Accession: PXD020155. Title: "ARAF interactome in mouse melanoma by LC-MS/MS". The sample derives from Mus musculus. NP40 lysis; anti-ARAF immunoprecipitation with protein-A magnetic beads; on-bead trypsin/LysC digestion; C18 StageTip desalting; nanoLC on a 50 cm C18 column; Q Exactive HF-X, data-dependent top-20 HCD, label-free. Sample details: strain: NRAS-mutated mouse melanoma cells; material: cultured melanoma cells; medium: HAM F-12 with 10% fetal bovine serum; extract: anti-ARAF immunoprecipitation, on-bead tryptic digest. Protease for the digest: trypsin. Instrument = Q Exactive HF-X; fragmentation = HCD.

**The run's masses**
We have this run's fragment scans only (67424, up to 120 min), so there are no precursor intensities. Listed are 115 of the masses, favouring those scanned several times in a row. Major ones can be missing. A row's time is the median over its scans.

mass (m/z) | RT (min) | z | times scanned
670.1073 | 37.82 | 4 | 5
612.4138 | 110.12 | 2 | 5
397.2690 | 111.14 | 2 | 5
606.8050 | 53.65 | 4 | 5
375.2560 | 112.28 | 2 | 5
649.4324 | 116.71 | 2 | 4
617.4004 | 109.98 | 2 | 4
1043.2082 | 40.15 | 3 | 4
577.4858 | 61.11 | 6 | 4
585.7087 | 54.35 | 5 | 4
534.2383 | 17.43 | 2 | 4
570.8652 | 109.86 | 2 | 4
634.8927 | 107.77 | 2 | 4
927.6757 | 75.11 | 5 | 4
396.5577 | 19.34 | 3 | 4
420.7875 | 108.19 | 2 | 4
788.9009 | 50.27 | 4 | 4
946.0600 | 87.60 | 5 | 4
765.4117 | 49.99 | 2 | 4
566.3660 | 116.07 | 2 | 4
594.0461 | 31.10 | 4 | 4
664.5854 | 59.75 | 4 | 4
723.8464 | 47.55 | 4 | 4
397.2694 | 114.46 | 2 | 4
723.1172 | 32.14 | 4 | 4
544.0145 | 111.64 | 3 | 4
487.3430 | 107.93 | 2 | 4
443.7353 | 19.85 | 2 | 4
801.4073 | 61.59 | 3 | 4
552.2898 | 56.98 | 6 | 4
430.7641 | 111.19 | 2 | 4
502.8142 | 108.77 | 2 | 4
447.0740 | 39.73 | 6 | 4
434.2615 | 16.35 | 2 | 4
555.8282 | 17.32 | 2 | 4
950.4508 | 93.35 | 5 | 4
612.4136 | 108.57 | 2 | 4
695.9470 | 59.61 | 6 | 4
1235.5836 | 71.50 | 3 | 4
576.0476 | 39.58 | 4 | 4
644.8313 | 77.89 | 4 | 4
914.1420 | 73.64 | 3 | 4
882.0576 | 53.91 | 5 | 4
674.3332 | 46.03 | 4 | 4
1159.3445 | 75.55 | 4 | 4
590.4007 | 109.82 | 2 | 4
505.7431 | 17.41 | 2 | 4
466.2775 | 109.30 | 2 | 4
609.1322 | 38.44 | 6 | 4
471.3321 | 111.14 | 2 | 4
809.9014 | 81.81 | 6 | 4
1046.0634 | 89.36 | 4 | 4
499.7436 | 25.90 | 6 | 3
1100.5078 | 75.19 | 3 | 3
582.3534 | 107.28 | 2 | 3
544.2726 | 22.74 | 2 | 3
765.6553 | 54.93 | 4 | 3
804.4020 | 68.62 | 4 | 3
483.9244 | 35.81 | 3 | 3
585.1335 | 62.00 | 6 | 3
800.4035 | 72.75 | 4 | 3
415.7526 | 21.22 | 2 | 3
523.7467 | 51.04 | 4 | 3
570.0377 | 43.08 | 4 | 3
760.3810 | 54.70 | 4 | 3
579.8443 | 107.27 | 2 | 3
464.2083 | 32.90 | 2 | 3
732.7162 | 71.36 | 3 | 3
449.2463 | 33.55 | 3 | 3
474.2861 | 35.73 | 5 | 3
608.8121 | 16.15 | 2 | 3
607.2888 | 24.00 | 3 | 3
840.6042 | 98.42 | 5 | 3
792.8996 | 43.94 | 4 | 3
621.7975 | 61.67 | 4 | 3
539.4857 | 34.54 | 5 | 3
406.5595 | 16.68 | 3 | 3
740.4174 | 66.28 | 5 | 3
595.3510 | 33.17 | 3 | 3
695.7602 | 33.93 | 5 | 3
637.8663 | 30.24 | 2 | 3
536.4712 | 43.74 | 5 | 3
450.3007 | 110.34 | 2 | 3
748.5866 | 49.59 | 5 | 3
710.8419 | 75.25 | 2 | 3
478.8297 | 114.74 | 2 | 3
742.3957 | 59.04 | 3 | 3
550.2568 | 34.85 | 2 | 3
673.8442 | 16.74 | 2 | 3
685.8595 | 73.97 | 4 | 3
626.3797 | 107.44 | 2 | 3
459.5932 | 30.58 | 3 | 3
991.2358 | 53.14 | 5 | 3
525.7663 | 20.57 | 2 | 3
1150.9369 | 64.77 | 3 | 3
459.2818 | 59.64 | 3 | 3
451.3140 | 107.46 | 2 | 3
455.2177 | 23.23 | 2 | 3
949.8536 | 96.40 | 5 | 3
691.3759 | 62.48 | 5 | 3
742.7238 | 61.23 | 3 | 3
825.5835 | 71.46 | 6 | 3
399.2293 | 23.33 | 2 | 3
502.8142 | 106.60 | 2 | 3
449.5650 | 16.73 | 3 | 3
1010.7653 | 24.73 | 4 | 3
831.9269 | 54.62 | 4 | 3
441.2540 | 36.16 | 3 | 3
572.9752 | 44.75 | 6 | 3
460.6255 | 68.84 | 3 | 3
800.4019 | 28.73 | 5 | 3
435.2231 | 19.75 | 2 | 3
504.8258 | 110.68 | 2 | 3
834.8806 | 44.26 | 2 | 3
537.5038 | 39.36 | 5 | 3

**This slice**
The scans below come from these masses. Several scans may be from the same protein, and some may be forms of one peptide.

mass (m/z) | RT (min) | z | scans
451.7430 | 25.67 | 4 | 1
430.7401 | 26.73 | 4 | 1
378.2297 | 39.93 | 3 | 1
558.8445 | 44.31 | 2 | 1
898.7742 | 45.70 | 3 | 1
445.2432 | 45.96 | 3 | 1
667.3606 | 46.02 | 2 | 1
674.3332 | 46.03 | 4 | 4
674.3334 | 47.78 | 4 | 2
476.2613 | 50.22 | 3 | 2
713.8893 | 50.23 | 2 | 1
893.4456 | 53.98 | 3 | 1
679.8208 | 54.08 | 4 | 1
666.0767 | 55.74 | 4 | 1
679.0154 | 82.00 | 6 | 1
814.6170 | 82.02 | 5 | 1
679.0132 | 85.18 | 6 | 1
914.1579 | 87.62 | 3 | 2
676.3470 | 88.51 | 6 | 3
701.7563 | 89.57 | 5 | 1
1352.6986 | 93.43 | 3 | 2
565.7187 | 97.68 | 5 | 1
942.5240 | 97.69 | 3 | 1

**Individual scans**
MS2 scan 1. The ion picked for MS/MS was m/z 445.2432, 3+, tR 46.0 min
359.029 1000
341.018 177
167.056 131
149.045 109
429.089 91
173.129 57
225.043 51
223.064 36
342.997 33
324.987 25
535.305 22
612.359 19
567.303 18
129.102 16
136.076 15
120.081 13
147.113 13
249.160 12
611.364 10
Assignment: SILRVDGDALM[+15.9949]K - 0.60; something unlisted - 0.40
Protein: Protein LLP homolog (Llph, Q9D945), if the peptide is right
Peak labels: [(147.113, "y1"), (567.303, "y10++"), (129.102, "y1-H2O"), (535.305, "y10-CH4SO++"), (173.129, "a2")]

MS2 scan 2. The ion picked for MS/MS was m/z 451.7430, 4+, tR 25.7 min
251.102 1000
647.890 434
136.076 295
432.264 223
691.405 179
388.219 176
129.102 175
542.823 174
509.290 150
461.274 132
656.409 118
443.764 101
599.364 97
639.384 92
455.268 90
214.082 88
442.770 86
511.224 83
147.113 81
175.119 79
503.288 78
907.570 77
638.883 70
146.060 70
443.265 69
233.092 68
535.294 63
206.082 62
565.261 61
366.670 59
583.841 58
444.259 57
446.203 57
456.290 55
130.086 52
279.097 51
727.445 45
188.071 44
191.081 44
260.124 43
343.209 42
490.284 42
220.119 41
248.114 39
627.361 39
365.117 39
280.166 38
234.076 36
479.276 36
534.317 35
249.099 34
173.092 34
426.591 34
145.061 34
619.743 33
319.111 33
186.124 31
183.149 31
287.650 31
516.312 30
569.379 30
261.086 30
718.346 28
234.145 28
Assignment: DYGSSPLHRFKKPGSK - 0.99
Protein: Polypyrimidine tract-binding protein 1 (Ptbp1, P17225)
Peak labels: [(147.113, "y1"), (234.145, "y2"), (388.219, "y4"), (516.312, "y5"), (542.823, "y9++"), (599.364, "y10++"), (647.890, "y11++"), (432.264, "y11+++"), (691.405, "y12++"), (461.274, "y12+++"), (490.284, "y13+++"), (509.290, "y14+++"), (279.097, "b2"), (129.102, "y1-H2O"), (130.086, "y1-NH3"), (638.883, "y11-H2O++"), (261.086, "b2-H2O"), (251.102, "a2"), (145.061, "int(GS)"), (136.076, "Imm-Y"), (639.384, "y11-H2O++ iso1")]

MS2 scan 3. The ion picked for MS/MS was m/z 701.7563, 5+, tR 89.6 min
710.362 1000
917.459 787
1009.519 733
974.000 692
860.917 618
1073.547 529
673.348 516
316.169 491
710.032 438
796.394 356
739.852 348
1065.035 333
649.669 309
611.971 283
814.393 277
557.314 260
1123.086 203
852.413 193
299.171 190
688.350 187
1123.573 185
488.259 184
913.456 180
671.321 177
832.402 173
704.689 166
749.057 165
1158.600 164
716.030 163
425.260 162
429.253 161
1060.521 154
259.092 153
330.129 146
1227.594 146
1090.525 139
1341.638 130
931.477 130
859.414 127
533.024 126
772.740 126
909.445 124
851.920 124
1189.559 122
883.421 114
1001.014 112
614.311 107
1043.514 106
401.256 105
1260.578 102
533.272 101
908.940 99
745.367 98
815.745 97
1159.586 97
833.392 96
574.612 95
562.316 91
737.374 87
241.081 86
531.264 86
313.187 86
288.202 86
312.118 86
Assignment: MALIQMGSVEEAVQALIELHNHDLGENHHLR - 0.99
Protein: Polypyrimidine tract-binding protein 1 (Ptbp1, P17225)
Peak labels: [(288.202, "y2"), (425.260, "y3"), (562.316, "y4"), (488.259, "y8++"), (1090.525, "y9"), (1227.594, "y10"), (1341.638, "y11"), (671.321, "y11++"), (739.852, "y12++"), (796.394, "y13++"), (531.264, "y13+++"), (860.917, "y14++"), (917.459, "y15++"), (611.971, "y15+++"), (974.000, "y16++"), (649.669, "y16+++"), (1009.519, "y17++"), (673.348, "y17+++"), (1073.547, "y18++"), (716.030, "y18+++"), (1123.086, "y19++"), (749.057, "y19+++"), (1158.600, "y20++"), (772.740, "y20+++"), (815.745, "y21+++"), (316.169, "b3"), (429.253, "b4"), (557.314, "b5"), (688.350, "b6"), (745.367, "b7"), (832.402, "b8"), (931.477, "b9"), (1060.521, "b10"), (1189.559, "b11"), (851.920, "y14-H2O++"), (852.413, "y14-NH3++"), (908.940, "y15-NH3++"), (1001.014, "y17-NH3++"), (1065.035, "y18-NH3++"), (814.393, "b8-H2O"), (913.456, "b9-H2O"), (401.256, "a4"), (241.081, "int(EE-H2O)"), (259.092, "int(EE)"), (299.171, "int(AVQ)"), (312.118, "int(EEA-H2O)"), (313.187, "int(QAL)"), (330.129, "int(EEA)"), (909.445, "y15-NH3++ iso1")]

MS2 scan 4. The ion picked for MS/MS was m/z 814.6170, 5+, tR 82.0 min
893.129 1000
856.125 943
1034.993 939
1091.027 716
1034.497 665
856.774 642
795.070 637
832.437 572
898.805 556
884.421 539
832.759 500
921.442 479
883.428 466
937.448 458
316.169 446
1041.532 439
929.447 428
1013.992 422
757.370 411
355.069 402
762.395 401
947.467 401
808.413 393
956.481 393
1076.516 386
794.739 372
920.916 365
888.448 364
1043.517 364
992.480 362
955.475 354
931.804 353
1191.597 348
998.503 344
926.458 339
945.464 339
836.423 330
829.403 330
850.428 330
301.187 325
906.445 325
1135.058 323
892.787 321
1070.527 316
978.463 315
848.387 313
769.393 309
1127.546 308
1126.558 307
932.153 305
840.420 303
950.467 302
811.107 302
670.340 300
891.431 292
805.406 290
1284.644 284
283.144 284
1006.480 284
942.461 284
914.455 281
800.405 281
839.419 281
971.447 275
Assignment: MALIQM[+15.9949]GSVEEAVQALIELHNHDLGENHHLRVSFSK - 0.90
Protein: Polypyrimidine tract-binding protein 1 (Ptbp1, P17225)
Peak labels: [(762.395, "y13++"), (888.448, "y15++"), (945.464, "y16++"), (1013.992, "y17++"), (1070.527, "y18++"), (1135.058, "y19++"), (1191.597, "y20++"), (794.739, "y20+++"), (832.437, "y21+++"), (856.125, "y22+++"), (898.805, "y23+++"), (998.503, "y26+++"), (1041.532, "y27+++"), (316.169, "b3"), (848.387, "b8"), (947.467, "b9"), (1076.516, "b10"), (1126.558, "y19-NH3++"), (929.447, "b9-H2O"), (795.070, "y20+++ iso1")]

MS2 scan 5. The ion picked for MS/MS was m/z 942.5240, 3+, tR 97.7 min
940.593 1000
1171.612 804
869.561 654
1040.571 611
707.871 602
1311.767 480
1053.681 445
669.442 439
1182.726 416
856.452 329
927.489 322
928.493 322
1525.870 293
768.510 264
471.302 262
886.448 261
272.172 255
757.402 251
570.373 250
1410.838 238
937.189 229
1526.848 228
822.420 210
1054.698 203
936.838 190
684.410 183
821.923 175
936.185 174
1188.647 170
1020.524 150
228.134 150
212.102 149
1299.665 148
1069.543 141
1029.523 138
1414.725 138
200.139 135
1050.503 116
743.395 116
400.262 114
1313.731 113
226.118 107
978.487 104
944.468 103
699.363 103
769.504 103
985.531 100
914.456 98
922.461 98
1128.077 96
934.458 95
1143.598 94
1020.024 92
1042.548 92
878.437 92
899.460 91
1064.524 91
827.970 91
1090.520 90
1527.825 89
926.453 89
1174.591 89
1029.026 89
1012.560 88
Assignment: SILRVDGDALMKDVEEIATVVVAKPR selected as M+1 - 0.99
Protein: Protein LLP homolog (Llph, Q9D945)
Peak labels: [(272.172, "y2"), (400.262, "y3"), (471.302, "y4"), (570.373, "y5"), (669.442, "y6"), (768.510, "y7"), (869.561, "y8"), (940.593, "y9"), (1053.681, "y10"), (1182.726, "y11"), (1311.767, "y12"), (1410.838, "y13"), (1525.870, "y14"), (684.410, "b6"), (856.452, "b8"), (927.489, "b9"), (1040.571, "b10"), (1171.612, "b11"), (1414.725, "b13"), (707.871, "b13++"), (757.402, "b14++"), (821.923, "b15++"), (886.448, "b16++"), (1029.026, "b19++"), (699.363, "b13-NH3++"), (1020.024, "b19-H2O++"), (1020.524, "b19-NH3++"), (1069.543, "b20-H2O++"), (936.185, "p-H2O+++"), (200.139, "int(AK)"), (822.420, "b15++ iso1"), (928.493, "b9 iso1"), (1029.523, "b19++ iso1")]

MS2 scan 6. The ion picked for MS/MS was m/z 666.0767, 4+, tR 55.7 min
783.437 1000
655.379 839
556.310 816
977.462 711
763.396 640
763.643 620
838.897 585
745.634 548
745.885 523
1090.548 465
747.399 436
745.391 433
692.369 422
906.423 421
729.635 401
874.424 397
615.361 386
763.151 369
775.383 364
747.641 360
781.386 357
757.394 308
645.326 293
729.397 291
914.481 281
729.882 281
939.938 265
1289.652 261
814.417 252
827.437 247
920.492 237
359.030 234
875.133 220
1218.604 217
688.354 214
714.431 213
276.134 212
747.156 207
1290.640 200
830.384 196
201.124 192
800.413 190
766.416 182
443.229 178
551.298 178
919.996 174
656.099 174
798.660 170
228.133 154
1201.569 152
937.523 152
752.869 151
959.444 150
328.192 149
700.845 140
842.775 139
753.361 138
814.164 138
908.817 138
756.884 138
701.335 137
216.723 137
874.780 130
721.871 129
Assignment: KENALVQMADGSQAQLAMSHLN[-17.0265]GHK - 0.70; something unlisted - 0.30
Protein: Polypyrimidine tract-binding protein 1 (Ptbp1, P17225), if the peptide is right
Peak labels: [(551.298, "y5"), (688.354, "y6"), (775.383, "y7"), (906.423, "y8"), (977.462, "y9"), (1090.548, "y10"), (1218.604, "y11"), (1289.652, "y12"), (645.326, "y12++"), (752.869, "y14++"), (781.386, "y15++"), (838.897, "y16++"), (874.424, "y17++"), (939.938, "y18++"), (443.229, "b4"), (556.310, "b5"), (655.379, "b6"), (328.192, "b6++"), (783.437, "b7"), (914.481, "b8"), (959.444, "y9-H2O"), (1201.569, "y11-NH3"), (700.845, "y13-NH3++"), (830.384, "y16-NH3++"), (766.416, "b7-NH3"), (228.133, "int(VQ)")]

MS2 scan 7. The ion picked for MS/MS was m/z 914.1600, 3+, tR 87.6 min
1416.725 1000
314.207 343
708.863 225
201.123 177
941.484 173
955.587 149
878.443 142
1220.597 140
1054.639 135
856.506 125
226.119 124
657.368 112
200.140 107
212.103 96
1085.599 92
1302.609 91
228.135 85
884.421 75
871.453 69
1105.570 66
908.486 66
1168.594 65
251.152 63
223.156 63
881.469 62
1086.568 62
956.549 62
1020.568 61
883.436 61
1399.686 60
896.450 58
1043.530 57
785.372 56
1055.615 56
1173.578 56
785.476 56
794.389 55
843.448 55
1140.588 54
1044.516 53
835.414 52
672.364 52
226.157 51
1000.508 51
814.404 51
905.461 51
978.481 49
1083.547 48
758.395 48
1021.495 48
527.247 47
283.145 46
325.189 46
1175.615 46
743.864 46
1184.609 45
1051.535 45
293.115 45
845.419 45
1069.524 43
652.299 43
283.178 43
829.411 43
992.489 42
Assignment: VDGDALMKDVEEIATVVVAKPRQEK - 0.90
Protein: Protein LLP homolog (Llph, Q9D945)
Peak labels: [(657.368, "y5"), (785.476, "y6"), (856.506, "y7"), (955.587, "y8"), (1054.639, "y9"), (1085.599, "y19++"), (1044.516, "b10"), (1173.578, "b11"), (1302.609, "b12"), (743.864, "b14++"), (794.389, "b15++"), (785.372, "b15-H2O++"), (835.414, "b16-NH3++"), (908.486, "p-NH3+++")]

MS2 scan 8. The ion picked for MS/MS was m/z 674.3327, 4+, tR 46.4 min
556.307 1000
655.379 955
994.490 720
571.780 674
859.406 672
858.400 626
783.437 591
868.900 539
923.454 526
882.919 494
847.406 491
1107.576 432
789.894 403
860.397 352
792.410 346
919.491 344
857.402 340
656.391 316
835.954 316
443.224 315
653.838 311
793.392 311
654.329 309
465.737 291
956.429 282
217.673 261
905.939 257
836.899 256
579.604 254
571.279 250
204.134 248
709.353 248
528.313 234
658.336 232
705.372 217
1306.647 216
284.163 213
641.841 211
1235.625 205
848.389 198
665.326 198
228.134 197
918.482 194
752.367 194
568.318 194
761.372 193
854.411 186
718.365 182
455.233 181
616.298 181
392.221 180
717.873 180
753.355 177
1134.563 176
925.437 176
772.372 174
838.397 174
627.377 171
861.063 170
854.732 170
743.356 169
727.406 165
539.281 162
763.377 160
Assignment: KENALVQM[+15.9949]ADGSQAQLAMSHLNGHK - 0.99
Protein: Polypyrimidine tract-binding protein 1 (Ptbp1, P17225)
Peak labels: [(455.233, "y4"), (568.318, "y5"), (705.372, "y6"), (792.410, "y7"), (923.454, "y8"), (994.490, "y9"), (1107.576, "y10"), (1235.625, "y11"), (1306.647, "y12"), (653.838, "y12++"), (717.873, "y13++"), (761.372, "y14++"), (789.894, "y15++"), (847.406, "y16++"), (882.919, "y17++"), (956.429, "y18++"), (443.224, "b4"), (556.307, "b5"), (655.379, "b6"), (783.437, "b7"), (392.221, "b7++"), (465.737, "b8++"), (709.353, "y13-NH3++"), (752.367, "y14-H2O++"), (838.397, "y16-H2O++"), (539.281, "b5-NH3"), (528.313, "a5"), (627.377, "a6"), (658.336, "p-CH4SO++++"), (228.134, "int(VQ)")]

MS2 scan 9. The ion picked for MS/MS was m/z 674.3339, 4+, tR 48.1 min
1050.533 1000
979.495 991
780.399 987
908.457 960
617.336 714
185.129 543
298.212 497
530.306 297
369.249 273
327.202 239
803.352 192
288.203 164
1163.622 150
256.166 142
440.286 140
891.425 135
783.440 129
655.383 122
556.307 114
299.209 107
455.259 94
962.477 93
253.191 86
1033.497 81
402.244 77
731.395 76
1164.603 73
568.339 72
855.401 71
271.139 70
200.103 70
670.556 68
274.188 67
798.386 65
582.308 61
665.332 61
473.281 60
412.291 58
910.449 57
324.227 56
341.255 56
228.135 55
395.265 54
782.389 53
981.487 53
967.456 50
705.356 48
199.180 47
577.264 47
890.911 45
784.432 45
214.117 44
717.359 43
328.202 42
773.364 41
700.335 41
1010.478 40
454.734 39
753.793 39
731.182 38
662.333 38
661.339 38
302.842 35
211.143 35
The same precursor as scan 8, but 2 min later. A modification may sit on another residue here, which would move the fragments between the two sites. Recurring here: that scan's b5, b6 and b7.
Assignment: KENALVQMADGSQAQLAM[+15.9949]SHLNGHK - 0.90
Protein: Polypyrimidine tract-binding protein 1 (Ptbp1, P17225)
Peak labels: [(1010.478, "y9"), (855.401, "y16++"), (890.911, "y17++"), (556.307, "b5"), (655.383, "b6"), (783.440, "b7"), (717.359, "y13-NH3++")]

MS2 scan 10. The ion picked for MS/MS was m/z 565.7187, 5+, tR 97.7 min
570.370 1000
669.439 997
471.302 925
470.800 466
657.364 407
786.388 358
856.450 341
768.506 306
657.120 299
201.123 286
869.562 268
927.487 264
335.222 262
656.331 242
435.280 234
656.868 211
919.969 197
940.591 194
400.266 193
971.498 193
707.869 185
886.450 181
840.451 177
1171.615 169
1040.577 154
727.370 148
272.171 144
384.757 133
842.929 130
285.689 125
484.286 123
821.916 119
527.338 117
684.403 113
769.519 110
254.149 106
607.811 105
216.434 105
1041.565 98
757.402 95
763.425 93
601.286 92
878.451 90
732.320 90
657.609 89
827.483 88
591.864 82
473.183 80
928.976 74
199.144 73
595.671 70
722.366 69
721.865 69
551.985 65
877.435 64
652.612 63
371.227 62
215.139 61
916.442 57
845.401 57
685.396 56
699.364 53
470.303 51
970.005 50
Assignment: SILRVDGDALMKDVEEIATVVVAKPR - 0.99
Protein: Protein LLP homolog (Llph, Q9D945)
Peak labels: [(272.171, "y2"), (400.266, "y3"), (471.302, "y4"), (570.370, "y5"), (285.689, "y5++"), (669.439, "y6"), (335.222, "y6++"), (768.506, "y7"), (384.757, "y7++"), (869.562, "y8"), (435.280, "y8++"), (940.591, "y9"), (470.800, "y9++"), (527.338, "y10++"), (591.864, "y11++"), (763.425, "y14++"), (827.483, "y15++"), (551.985, "y15+++"), (595.671, "y16+++"), (201.123, "b2"), (470.303, "b4"), (684.403, "b6"), (856.450, "b8"), (927.487, "b9"), (1040.577, "b10"), (1171.615, "b11"), (707.869, "b13++"), (757.402, "b14++"), (821.916, "b15++"), (886.450, "b16++"), (699.364, "b13-NH3++"), (877.435, "b16-H2O++"), (199.144, "int(VV)"), (371.227, "int(ATVV)"), (484.286, "int(LRVD)")]

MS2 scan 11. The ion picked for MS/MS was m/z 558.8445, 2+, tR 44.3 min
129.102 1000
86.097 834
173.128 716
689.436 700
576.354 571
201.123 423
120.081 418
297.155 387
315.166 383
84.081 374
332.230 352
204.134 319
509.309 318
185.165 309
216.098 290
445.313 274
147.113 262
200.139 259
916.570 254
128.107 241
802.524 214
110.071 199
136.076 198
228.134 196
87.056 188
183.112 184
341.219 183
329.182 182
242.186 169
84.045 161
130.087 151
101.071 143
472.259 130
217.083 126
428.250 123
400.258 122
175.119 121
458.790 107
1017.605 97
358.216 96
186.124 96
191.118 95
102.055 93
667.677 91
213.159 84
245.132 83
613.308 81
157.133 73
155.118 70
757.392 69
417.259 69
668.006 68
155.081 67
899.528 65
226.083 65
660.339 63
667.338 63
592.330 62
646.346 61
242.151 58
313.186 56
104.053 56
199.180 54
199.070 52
Assignment: VTNLLMLKGK - 0.99
Protein: Polypyrimidine tract-binding protein 1 (Ptbp1, P17225) (or a close relative)
Peak labels: [(147.113, "y1"), (204.134, "y2"), (332.230, "y3"), (445.313, "y4"), (576.354, "y5"), (689.436, "y6"), (802.524, "y7"), (916.570, "y8"), (458.790, "y8++"), (1017.605, "y9"), (509.309, "y9++"), (201.123, "b2"), (315.166, "b3"), (428.250, "b4"), (129.102, "y1-H2O"), (130.087, "y1-NH3"), (186.124, "y2-H2O"), (183.112, "b2-H2O"), (297.155, "b3-H2O"), (173.128, "a2"), (400.258, "a4"), (200.139, "int(NL-CO)"), (216.098, "int(TN)"), (228.134, "int(NL)"), (242.186, "int(LK)"), (245.132, "int(LM)"), (329.182, "int(TNL)"), (341.219, "int(NLL)"), (358.216, "int(LLM)"), (472.259, "int(NLLM)"), (84.081, "Imm-K-NH3"), (86.097, "Imm-L/I"), (87.056, "Imm-N"), (104.053, "Imm-M")]

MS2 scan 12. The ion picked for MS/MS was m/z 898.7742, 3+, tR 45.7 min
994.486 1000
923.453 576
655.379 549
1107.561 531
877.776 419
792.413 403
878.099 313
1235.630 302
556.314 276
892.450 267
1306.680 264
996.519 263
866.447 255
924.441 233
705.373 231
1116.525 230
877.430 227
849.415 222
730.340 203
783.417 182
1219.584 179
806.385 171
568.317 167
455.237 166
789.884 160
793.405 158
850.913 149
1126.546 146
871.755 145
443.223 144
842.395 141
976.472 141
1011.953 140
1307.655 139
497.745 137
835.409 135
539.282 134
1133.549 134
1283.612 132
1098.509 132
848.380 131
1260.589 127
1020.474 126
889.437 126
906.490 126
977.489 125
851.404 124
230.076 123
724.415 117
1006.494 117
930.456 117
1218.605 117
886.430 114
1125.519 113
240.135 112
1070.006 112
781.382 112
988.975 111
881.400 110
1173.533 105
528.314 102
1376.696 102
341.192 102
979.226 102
Same neutral mass as scan 8, in a different charge state. Recurring here: scan 8's y5, y6, y7, y8, y9, y10, y11 and y15++.
Assignment: KENALVQM[+15.9949]ADGSQAQLAMSHLNGHK - 0.99
Protein: Polypyrimidine tract-binding protein 1 (Ptbp1, P17225)
Peak labels: [(341.192, "y3"), (455.237, "y4"), (568.317, "y5"), (705.373, "y6"), (792.413, "y7"), (923.453, "y8"), (994.486, "y9"), (497.745, "y9++"), (1107.561, "y10"), (1235.630, "y11"), (1306.680, "y12"), (789.884, "y15++"), (1020.474, "y19++"), (1070.006, "y20++"), (1126.546, "y21++"), (1283.612, "y24++"), (443.223, "b4"), (556.314, "b5"), (655.379, "b6"), (930.456, "b8"), (1116.525, "b10"), (1260.589, "b12"), (730.340, "b14++"), (850.913, "b16++"), (886.430, "b17++"), (976.472, "y9-H2O"), (1218.605, "y11-NH3"), (781.382, "y15-NH3++"), (1011.953, "y19-NH3++"), (240.135, "b2-H2O"), (539.282, "b5-NH3"), (1098.509, "b10-H2O"), (842.395, "b16-NH3++"), (877.430, "b17-H2O++"), (528.314, "a5")]

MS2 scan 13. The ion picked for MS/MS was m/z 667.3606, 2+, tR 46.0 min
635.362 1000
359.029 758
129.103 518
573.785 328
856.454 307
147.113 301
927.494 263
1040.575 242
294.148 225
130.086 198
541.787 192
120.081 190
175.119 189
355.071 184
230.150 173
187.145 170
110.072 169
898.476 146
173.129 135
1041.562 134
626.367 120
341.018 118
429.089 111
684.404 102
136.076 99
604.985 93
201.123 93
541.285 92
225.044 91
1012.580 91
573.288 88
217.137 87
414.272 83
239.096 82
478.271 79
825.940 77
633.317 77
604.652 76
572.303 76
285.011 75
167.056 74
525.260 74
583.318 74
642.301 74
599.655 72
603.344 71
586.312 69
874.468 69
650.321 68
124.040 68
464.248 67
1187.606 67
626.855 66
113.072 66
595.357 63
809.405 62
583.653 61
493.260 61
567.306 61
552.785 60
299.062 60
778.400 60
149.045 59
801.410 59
Relative to scan 10, the neutral mass is about 1490.85 Da lighter. Shared peaks include that scan's b2, b6, b8, b9 and b10.
Assignment: SILRVDGDALM[+15.9949]K - 0.99
Protein: Protein LLP homolog (Llph, Q9D945)
Peak labels: [(147.113, "y1"), (294.148, "y2"), (478.271, "y4"), (650.321, "y6"), (567.306, "y10++"), (201.123, "b2"), (684.404, "b6"), (856.454, "b8"), (927.494, "b9"), (464.248, "b9++"), (1040.575, "b10"), (1187.606, "b11"), (129.103, "y1-H2O"), (130.086, "y1-NH3"), (230.150, "y2-CH4SO"), (414.272, "y4-CH4SO"), (173.129, "a2"), (1012.580, "a10"), (635.362, "p-CH4SO++")]

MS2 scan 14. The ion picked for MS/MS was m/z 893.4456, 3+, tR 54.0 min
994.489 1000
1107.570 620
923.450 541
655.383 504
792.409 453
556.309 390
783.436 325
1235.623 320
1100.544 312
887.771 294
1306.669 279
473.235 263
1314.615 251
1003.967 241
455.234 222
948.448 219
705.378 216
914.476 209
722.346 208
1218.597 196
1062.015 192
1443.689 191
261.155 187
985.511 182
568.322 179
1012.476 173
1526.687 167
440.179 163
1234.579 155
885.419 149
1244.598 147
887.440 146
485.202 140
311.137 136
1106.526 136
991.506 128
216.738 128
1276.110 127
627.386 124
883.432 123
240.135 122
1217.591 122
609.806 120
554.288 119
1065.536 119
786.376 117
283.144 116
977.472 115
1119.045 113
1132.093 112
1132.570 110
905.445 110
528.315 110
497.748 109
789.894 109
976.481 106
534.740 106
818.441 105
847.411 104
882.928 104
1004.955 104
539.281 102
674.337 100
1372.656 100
Compared with scan 12, the neutral mass is about 15.99 Da lighter. Shared peaks include that scan's y7, y8, y9, y9++, y10, y11, y12 and y15++. Shifted by that mass, divided by the ion's charge: scan 12's b8 to 914.476, b10 to 1100.544, b12 to 1244.598, b14++ to 722.346, y19++ to 1012.476.
Assignment: KENALVQMADGSQAQLAMSHLNGHK - 0.99
Protein: Polypyrimidine tract-binding protein 1 (Ptbp1, P17225)
Peak labels: [(455.234, "y4"), (568.322, "y5"), (705.378, "y6"), (792.409, "y7"), (923.450, "y8"), (994.489, "y9"), (497.748, "y9++"), (1107.570, "y10"), (554.288, "y10++"), (1235.623, "y11"), (1306.669, "y12"), (789.894, "y15++"), (847.411, "y16++"), (882.928, "y17++"), (948.448, "y18++"), (1012.476, "y19++"), (1062.015, "y20++"), (556.309, "b5"), (655.383, "b6"), (783.436, "b7"), (914.476, "b8"), (985.511, "b9"), (1100.544, "b10"), (1244.598, "b12"), (1372.656, "b13"), (1443.689, "b14"), (722.346, "b14++"), (786.376, "b15++"), (905.445, "y8-H2O"), (976.481, "y9-H2O"), (977.472, "y9-NH3"), (1218.597, "y11-NH3"), (609.806, "y11-NH3++"), (1003.967, "y19-NH3++"), (240.135, "b2-H2O"), (539.281, "b5-NH3"), (528.315, "a5"), (627.386, "a6"), (887.440, "p-H2O+++"), (887.771, "p-NH3+++"), (883.432, "y17++ iso1")]

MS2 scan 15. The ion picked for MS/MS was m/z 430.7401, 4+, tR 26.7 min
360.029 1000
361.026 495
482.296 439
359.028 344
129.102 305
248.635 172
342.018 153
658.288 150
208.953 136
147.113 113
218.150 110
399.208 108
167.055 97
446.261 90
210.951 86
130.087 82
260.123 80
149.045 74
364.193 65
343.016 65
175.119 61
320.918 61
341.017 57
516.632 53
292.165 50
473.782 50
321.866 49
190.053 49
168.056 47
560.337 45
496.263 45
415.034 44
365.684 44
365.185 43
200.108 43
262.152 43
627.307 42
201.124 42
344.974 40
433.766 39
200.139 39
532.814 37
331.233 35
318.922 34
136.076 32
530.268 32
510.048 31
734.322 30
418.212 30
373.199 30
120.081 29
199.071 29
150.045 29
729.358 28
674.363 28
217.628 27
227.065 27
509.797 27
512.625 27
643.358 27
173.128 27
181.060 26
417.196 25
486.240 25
Assignment: GDNRSAGVPSRVIHVR - 0.90
Protein: Polypyrimidine tract-binding protein 1 (Ptbp1, P17225)
Peak labels: [(175.119, "y1"), (433.766, "y7++"), (482.296, "y8++"), (321.866, "y8+++"), (560.337, "y10++"), (516.632, "y14+++"), (658.288, "b7"), (473.782, "y8-NH3++")]

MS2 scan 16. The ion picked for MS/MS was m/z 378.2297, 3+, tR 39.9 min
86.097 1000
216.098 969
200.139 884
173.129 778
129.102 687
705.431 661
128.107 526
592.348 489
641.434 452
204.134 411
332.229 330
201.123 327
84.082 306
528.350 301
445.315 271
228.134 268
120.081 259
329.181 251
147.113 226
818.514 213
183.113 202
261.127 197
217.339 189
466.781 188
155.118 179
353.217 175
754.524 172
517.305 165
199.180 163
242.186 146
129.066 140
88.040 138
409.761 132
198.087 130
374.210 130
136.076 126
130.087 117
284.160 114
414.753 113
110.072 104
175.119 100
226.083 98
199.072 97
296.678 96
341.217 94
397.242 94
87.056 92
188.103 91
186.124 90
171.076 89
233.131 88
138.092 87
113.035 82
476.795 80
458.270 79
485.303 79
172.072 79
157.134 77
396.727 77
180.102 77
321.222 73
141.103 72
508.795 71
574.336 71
Compared with scan 11, the neutral mass is about 15.99 Da heavier. Recurring here: scan 11's b2, y1, y2, y3 and y4. Shifted by that mass, divided by the ion's charge: scan 11's y5 to 592.348, y6 to 705.431, y7 to 818.514, y8++ to 466.781, y9++ to 517.305.
Assignment: VTNLLM[+15.9949]LKGK - 0.99
Protein: Polypyrimidine tract-binding protein 1 (Ptbp1, P17225) (or a close relative)
Peak labels: [(147.113, "y1"), (204.134, "y2"), (332.229, "y3"), (445.315, "y4"), (592.348, "y5"), (296.678, "y5++"), (705.431, "y6"), (353.217, "y6++"), (818.514, "y7"), (409.761, "y7++"), (466.781, "y8++"), (517.305, "y9++"), (201.123, "b2"), (129.102, "y1-H2O"), (130.087, "y1-NH3"), (186.124, "y2-H2O"), (528.350, "y5-CH4SO"), (641.434, "y6-CH4SO"), (321.222, "y6-CH4SO++"), (458.270, "y8-NH3++"), (508.795, "y9-NH3++"), (183.113, "b2-H2O"), (173.129, "a2"), (188.103, "int(TN-CO)"), (198.087, "int(TN-H2O)"), (200.139, "int(NL-CO)"), (216.098, "int(TN)"), (228.134, "int(NL)"), (233.131, "int(LM[+15.9949]-CO)"), (242.186, "int(LK)"), (261.127, "int(LM[+15.9949])"), (329.181, "int(TNL)"), (341.217, "int(NLL)"), (374.210, "int(LLM[+15.9949])"), (84.082, "Imm-K-NH3"), (86.097, "Imm-L/I"), (87.056, "Imm-N")]

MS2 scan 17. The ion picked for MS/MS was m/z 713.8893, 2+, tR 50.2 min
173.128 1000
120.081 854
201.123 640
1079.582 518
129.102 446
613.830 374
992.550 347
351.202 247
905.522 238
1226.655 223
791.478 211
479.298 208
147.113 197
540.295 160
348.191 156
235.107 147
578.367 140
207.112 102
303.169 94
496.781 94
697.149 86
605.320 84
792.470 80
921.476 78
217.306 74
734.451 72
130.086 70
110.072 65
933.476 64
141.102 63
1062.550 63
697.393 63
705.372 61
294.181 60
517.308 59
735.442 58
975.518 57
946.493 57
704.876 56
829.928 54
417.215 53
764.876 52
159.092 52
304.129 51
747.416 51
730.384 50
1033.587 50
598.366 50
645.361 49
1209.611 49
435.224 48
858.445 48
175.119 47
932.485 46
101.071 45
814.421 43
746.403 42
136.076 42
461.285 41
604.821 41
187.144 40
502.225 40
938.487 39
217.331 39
Assignment: SLFSSNGGVVKGFK - 0.99
Protein: Polypyrimidine tract-binding protein 1 (Ptbp1, P17225)
Peak labels: [(147.113, "y1"), (294.181, "y2"), (351.202, "y3"), (479.298, "y4"), (578.367, "y5"), (734.451, "y7"), (791.478, "y8"), (905.522, "y9"), (992.550, "y10"), (496.781, "y10++"), (1079.582, "y11"), (540.295, "y11++"), (1226.655, "y12"), (613.830, "y12++"), (201.123, "b2"), (348.191, "b3"), (435.224, "b4"), (129.102, "y1-H2O"), (130.086, "y1-NH3"), (461.285, "y4-H2O"), (975.518, "y10-NH3"), (1062.550, "y11-NH3"), (604.821, "y12-H2O++"), (605.320, "y12-NH3++"), (417.215, "b4-H2O"), (173.128, "a2"), (704.876, "p-H2O++"), (705.372, "p-NH3++"), (207.112, "int(FS-CO)"), (235.107, "int(FS)"), (120.081, "Imm-F")]

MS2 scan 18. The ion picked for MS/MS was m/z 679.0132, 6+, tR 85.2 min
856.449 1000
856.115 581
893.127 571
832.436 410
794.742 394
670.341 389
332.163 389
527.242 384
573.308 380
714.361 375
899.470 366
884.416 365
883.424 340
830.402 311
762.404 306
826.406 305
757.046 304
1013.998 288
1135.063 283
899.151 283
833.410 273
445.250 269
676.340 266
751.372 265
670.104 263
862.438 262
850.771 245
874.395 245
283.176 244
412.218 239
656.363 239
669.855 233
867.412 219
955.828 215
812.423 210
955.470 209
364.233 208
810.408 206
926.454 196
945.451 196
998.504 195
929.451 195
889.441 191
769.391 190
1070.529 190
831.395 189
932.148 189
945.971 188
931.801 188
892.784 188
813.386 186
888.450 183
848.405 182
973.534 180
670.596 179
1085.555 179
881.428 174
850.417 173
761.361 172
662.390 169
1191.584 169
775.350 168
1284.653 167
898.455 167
Same neutral mass as scan 4, at another charge, but 3 min later. A modification may sit on another residue here, which would move the fragments between the two sites. Shared peaks include that scan's y17++, y18++, y19++, y20++, y20+++, y21+++, y22+++ and y26+++.
Assignment: M[+15.9949]ALIQMGSVEEAVQALIELHNHDLGENHHLRVSFSK - 0.90
Protein: Polypyrimidine tract-binding protein 1 (Ptbp1, P17225)
Peak labels: [(762.404, "y13++"), (888.450, "y15++"), (1013.998, "y17++"), (676.340, "y17+++"), (1070.529, "y18++"), (1135.063, "y19++"), (757.046, "y19+++"), (1191.584, "y20++"), (794.742, "y20+++"), (832.436, "y21+++"), (856.115, "y22+++"), (998.504, "y26+++"), (332.163, "b3"), (445.250, "b4"), (573.308, "b5"), (761.361, "b7"), (848.405, "b8"), (830.402, "b8-H2O"), (929.451, "b9-H2O"), (856.449, "y22+++ iso1")]

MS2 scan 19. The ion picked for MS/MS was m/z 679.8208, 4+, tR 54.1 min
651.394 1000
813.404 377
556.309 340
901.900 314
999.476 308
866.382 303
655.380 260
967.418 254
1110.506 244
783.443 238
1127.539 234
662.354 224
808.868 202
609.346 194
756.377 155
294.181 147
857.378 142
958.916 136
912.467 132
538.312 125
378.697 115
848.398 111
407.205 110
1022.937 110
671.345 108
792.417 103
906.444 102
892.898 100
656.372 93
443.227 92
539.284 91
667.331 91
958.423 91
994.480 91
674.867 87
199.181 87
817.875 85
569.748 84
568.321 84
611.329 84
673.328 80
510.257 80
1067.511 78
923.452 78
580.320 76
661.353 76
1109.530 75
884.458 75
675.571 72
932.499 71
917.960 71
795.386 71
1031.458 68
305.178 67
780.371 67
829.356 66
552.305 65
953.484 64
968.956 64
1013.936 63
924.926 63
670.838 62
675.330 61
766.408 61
Relative to scan 14, the neutral mass is about 37.94 Da heavier. Shared peaks include that scan's b5, b6, b7, y5, y7, y8 and y9. Moved by the same mass, divided by the ion's charge: scan 14's y16++ to 866.382, y17++ to 901.900, y18++ to 967.418, y19++ to 1031.458.
Assignment: KENALVQMADGSQAQLAMSHLNGHK with a calcium ion in place of two protons (+37.947 Da) (unlocalised) - 0.90
Protein: Polypyrimidine tract-binding protein 1 (Ptbp1, P17225)
Peak labels: [(568.321, "y5"), (792.417, "y7"), (923.452, "y8"), (994.480, "y9"), (866.382, "y16++"), (901.900, "y17++"), (967.418, "y18++"), (1031.458, "y19++"), (443.227, "b4"), (556.309, "b5"), (655.380, "b6"), (783.443, "b7"), (569.748, "b10++"), (857.378, "b24+++"), (892.898, "y17-H2O++"), (958.423, "y18-H2O++"), (958.916, "y18-NH3++"), (1022.937, "y19-NH3++"), (539.284, "b5-NH3"), (766.408, "b7-NH3"), (675.330, "p-H2O++++"), (675.571, "p-NH3++++")]

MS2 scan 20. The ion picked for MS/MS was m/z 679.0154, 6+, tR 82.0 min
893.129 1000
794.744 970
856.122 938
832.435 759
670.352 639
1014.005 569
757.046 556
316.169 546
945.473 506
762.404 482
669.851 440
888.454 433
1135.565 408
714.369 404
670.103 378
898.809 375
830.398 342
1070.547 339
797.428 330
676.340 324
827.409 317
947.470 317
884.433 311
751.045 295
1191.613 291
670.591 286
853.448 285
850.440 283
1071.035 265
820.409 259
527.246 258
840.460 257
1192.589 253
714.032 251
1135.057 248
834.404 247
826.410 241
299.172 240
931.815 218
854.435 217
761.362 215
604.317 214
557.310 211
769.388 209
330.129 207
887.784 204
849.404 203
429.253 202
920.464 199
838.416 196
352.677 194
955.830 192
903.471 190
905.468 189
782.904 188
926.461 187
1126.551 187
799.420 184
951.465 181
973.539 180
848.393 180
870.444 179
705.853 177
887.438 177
The same neutral mass as scan 4, at another charge and at about the same time. The peaks in common include that scan's y17++, y18++, y19++, y20++, y20+++, y21+++, y22+++ and y23+++.
Assignment: MALIQM[+15.9949]GSVEEAVQALIELHNHDLGENHHLRVSFSK - 0.99
Protein: Polypyrimidine tract-binding protein 1 (Ptbp1, P17225)
Peak labels: [(973.539, "y8"), (705.853, "y12++"), (762.404, "y13++"), (888.454, "y15++"), (945.473, "y16++"), (1014.005, "y17++"), (676.340, "y17+++"), (1070.547, "y18++"), (714.032, "y18+++"), (1135.057, "y19++"), (757.046, "y19+++"), (1191.613, "y20++"), (794.744, "y20+++"), (832.435, "y21+++"), (856.122, "y22+++"), (898.809, "y23+++"), (931.815, "y24+++"), (316.169, "b3"), (429.253, "b4"), (557.310, "b5"), (761.362, "b7"), (848.393, "b8"), (947.470, "b9"), (849.404, "b23+++"), (604.317, "y10-NH3++"), (1126.551, "y19-NH3++"), (830.398, "b8-H2O"), (820.409, "a8"), (299.172, "int(AVQ)"), (330.129, "int(EEA)"), (714.369, "y18+++ iso1"), (1135.565, "y19++ iso1")]

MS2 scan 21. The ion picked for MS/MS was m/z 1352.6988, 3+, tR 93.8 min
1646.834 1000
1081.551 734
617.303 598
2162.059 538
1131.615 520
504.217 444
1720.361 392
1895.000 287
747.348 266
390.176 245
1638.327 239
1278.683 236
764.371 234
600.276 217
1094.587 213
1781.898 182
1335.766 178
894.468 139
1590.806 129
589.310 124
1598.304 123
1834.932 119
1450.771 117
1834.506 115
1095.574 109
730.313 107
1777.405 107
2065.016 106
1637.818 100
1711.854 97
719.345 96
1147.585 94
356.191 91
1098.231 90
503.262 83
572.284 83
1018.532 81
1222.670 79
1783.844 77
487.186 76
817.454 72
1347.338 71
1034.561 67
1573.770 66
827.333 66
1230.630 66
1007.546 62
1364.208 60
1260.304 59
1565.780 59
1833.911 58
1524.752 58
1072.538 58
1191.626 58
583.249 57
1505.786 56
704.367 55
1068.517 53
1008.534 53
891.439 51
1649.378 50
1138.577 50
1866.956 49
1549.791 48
Assignment: NFQNIFPPSATLHLSNIPPSVSEDDLKSLFSSNGGVVK - 0.90
Protein: Polypyrimidine tract-binding protein 1 (Ptbp1, P17225)
Peak labels: [(894.468, "y9"), (1007.546, "y10"), (1094.587, "y11"), (1222.670, "y12"), (1335.766, "y13"), (1450.771, "y14"), (1565.780, "y15"), (2065.016, "y20"), (2162.059, "y21"), (1081.551, "y21++"), (1549.791, "y30++"), (1598.304, "y31++"), (1646.834, "y32++"), (1720.361, "y33++"), (1833.911, "y35++"), (390.176, "b3"), (504.217, "b4"), (617.303, "b5"), (764.371, "b6"), (1781.898, "b16"), (891.439, "b16++"), (1895.000, "b17"), (1072.538, "y21-H2O++"), (1637.818, "y32-H2O++"), (1638.327, "y32-NH3++"), (1711.854, "y33-NH3++"), (487.186, "b4-NH3"), (600.276, "b5-NH3"), (747.348, "b6-NH3"), (589.310, "a5"), (356.191, "int(QNI)")]

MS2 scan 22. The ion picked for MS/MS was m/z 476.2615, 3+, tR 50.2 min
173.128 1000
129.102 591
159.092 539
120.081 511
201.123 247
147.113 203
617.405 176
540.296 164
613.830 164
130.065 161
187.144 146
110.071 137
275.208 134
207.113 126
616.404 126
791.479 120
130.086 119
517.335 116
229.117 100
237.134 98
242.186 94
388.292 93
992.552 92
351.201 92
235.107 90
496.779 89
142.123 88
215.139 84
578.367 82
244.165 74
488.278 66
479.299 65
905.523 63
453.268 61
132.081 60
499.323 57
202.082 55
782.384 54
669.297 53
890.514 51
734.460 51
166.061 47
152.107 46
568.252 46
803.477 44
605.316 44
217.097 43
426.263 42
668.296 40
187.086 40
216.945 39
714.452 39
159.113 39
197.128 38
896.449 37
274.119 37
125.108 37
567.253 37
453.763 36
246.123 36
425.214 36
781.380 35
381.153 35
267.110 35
Same neutral mass as scan 17, at another charge and at about the same time. Recurring here: that scan's y5, y7, y8, y9, y10, y10++, y11++ and y12++.
Assignment: SLFSSNGGVVKGFK - 0.99
Protein: Polypyrimidine tract-binding protein 1 (Ptbp1, P17225)
Peak labels: [(147.113, "y1"), (351.201, "y3"), (479.299, "y4"), (578.367, "y5"), (734.460, "y7"), (791.479, "y8"), (905.523, "y9"), (453.268, "y9++"), (992.552, "y10"), (496.779, "y10++"), (540.296, "y11++"), (613.830, "y12++"), (201.123, "b2"), (129.102, "y1-H2O"), (130.086, "y1-NH3"), (605.316, "y12-NH3++"), (173.128, "a2"), (202.082, "int(SN)"), (207.113, "int(FS-CO)"), (217.097, "int(FS-H2O)"), (235.107, "int(FS)"), (120.081, "Imm-F")]
Looks chimeric with: LTSVHENLNSWVELKK (4+), giving b2 215.139, y2 275.208, y3 388.292, y4 517.335, y5 616.404, b7 781.380

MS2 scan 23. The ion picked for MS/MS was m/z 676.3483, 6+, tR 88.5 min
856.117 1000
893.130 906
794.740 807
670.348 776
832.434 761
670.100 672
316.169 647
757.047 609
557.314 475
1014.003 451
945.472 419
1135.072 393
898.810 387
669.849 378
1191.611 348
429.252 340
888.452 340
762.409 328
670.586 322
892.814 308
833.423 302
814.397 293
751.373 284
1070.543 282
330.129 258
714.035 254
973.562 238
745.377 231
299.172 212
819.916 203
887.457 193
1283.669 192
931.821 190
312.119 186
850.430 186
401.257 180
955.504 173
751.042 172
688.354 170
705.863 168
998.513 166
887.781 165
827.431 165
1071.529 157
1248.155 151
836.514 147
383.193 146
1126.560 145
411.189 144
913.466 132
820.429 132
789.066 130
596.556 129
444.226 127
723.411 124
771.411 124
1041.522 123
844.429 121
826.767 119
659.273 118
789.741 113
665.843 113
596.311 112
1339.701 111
Against scan 18, this peptide measures about 15.99 Da lighter. Recurring here: scan 18's y17++, y18++, y19++, y19+++, y20+++, y21+++, y22+++ and y26+++. Shifted by that mass: that scan's b3 to 316.169, b4 to 429.252, b5 to 557.314, b7 to 745.377.
Assignment: MALIQMGSVEEAVQALIELHNHDLGENHHLRVSFSK - 0.99
Protein: Polypyrimidine tract-binding protein 1 (Ptbp1, P17225)
Peak labels: [(723.411, "y6"), (836.514, "y7"), (973.562, "y8"), (705.863, "y12++"), (762.409, "y13++"), (819.916, "y14++"), (888.452, "y15++"), (945.472, "y16++"), (1014.003, "y17++"), (1070.543, "y18++"), (714.035, "y18+++"), (1135.072, "y19++"), (757.047, "y19+++"), (1191.611, "y20++"), (794.740, "y20+++"), (1248.155, "y21++"), (832.434, "y21+++"), (1283.669, "y22++"), (856.117, "y22+++"), (898.810, "y23+++"), (931.821, "y24+++"), (955.504, "y25+++"), (998.513, "y26+++"), (1041.522, "y27+++"), (316.169, "b3"), (429.252, "b4"), (557.314, "b5"), (688.354, "b6"), (745.377, "b7"), (1126.560, "y19-NH3++"), (670.348, "b6-H2O"), (814.397, "b8-H2O"), (913.466, "b9-H2O"), (401.257, "a4"), (299.172, "int(AVQ)"), (312.119, "int(EEA-H2O)"), (330.129, "int(EEA)")]

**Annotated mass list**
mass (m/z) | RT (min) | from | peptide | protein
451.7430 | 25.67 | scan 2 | DYGSSPLHRFKKPGSK | Ptbp1
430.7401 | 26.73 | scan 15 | GDNRSAGVPSRVIHVR | Ptbp1
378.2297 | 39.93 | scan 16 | VTNLLM[+15.9949]LKGK | Ptbp1 (or a close relative)
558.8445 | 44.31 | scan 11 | VTNLLMLKGK | Ptbp1 (or a close relative)
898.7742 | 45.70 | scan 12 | KENALVQM[+15.9949]ADGSQAQLAMSHLNGHK | Ptbp1
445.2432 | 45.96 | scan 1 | SILRVDGDALM[+15.9949]K (uncertain) | Llph, if the peptide is right
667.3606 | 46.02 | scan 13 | SILRVDGDALM[+15.9949]K | Llph
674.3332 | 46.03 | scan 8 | KENALVQM[+15.9949]ADGSQAQLAMSHLNGHK | Ptbp1
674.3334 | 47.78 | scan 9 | KENALVQMADGSQAQLAM[+15.9949]SHLNGHK | Ptbp1
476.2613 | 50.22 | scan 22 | SLFSSNGGVVKGFK | Ptbp1
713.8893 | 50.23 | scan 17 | SLFSSNGGVVKGFK | Ptbp1
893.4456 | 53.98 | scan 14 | KENALVQMADGSQAQLAMSHLNGHK | Ptbp1
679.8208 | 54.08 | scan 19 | KENALVQMADGSQAQLAMSHLNGHK and a calcium ion in place of two protons (+37.947 Da), position not fixed by the fragments | Ptbp1
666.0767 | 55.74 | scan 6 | KENALVQMADGSQAQLAMSHLN[-17.0265]GHK (uncertain) | Ptbp1, if the peptide is right
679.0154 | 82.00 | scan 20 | MALIQM[+15.9949]GSVEEAVQALIELHNHDLGENHHLRVSFSK | Ptbp1
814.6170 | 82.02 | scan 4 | MALIQM[+15.9949]GSVEEAVQALIELHNHDLGENHHLRVSFSK | Ptbp1
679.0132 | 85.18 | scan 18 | M[+15.9949]ALIQMGSVEEAVQALIELHNHDLGENHHLRVSFSK | Ptbp1
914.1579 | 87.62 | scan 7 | VDGDALMKDVEEIATVVVAKPRQEK | Llph
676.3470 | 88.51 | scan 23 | MALIQMGSVEEAVQALIELHNHDLGENHHLRVSFSK | Ptbp1
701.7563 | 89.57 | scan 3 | MALIQMGSVEEAVQALIELHNHDLGENHHLR | Ptbp1
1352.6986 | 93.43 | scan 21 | NFQNIFPPSATLHLSNIPPSVSEDDLKSLFSSNGGVVK | Ptbp1
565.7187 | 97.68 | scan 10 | SILRVDGDALMKDVEEIATVVVAKPR | Llph
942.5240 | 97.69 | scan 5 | SILRVDGDALMKDVEEIATVVVAKPR selected as M+1 | Llph

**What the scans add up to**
- Scans 2, 3, 4, 8, 9, 11, 12, 14, 15, 16, 17, 18, 19, 20, 21, 22 and 23: 8 peptides of Polypyrimidine tract-binding protein 1 (Ptbp1, P17225). These scans cover residues 48-63, 84-93, 398-422, 453-509 and 517-552 of its 555 residues. 1 of the peptides could also come from a close relative. Scan 6 may belong here too.
- Scans 5, 7, 10 and 13: 3 peptides of Protein LLP homolog (Llph, Q9D945). These scans cover residues 31-59 of its 130 residues. Scan 1 may belong here too.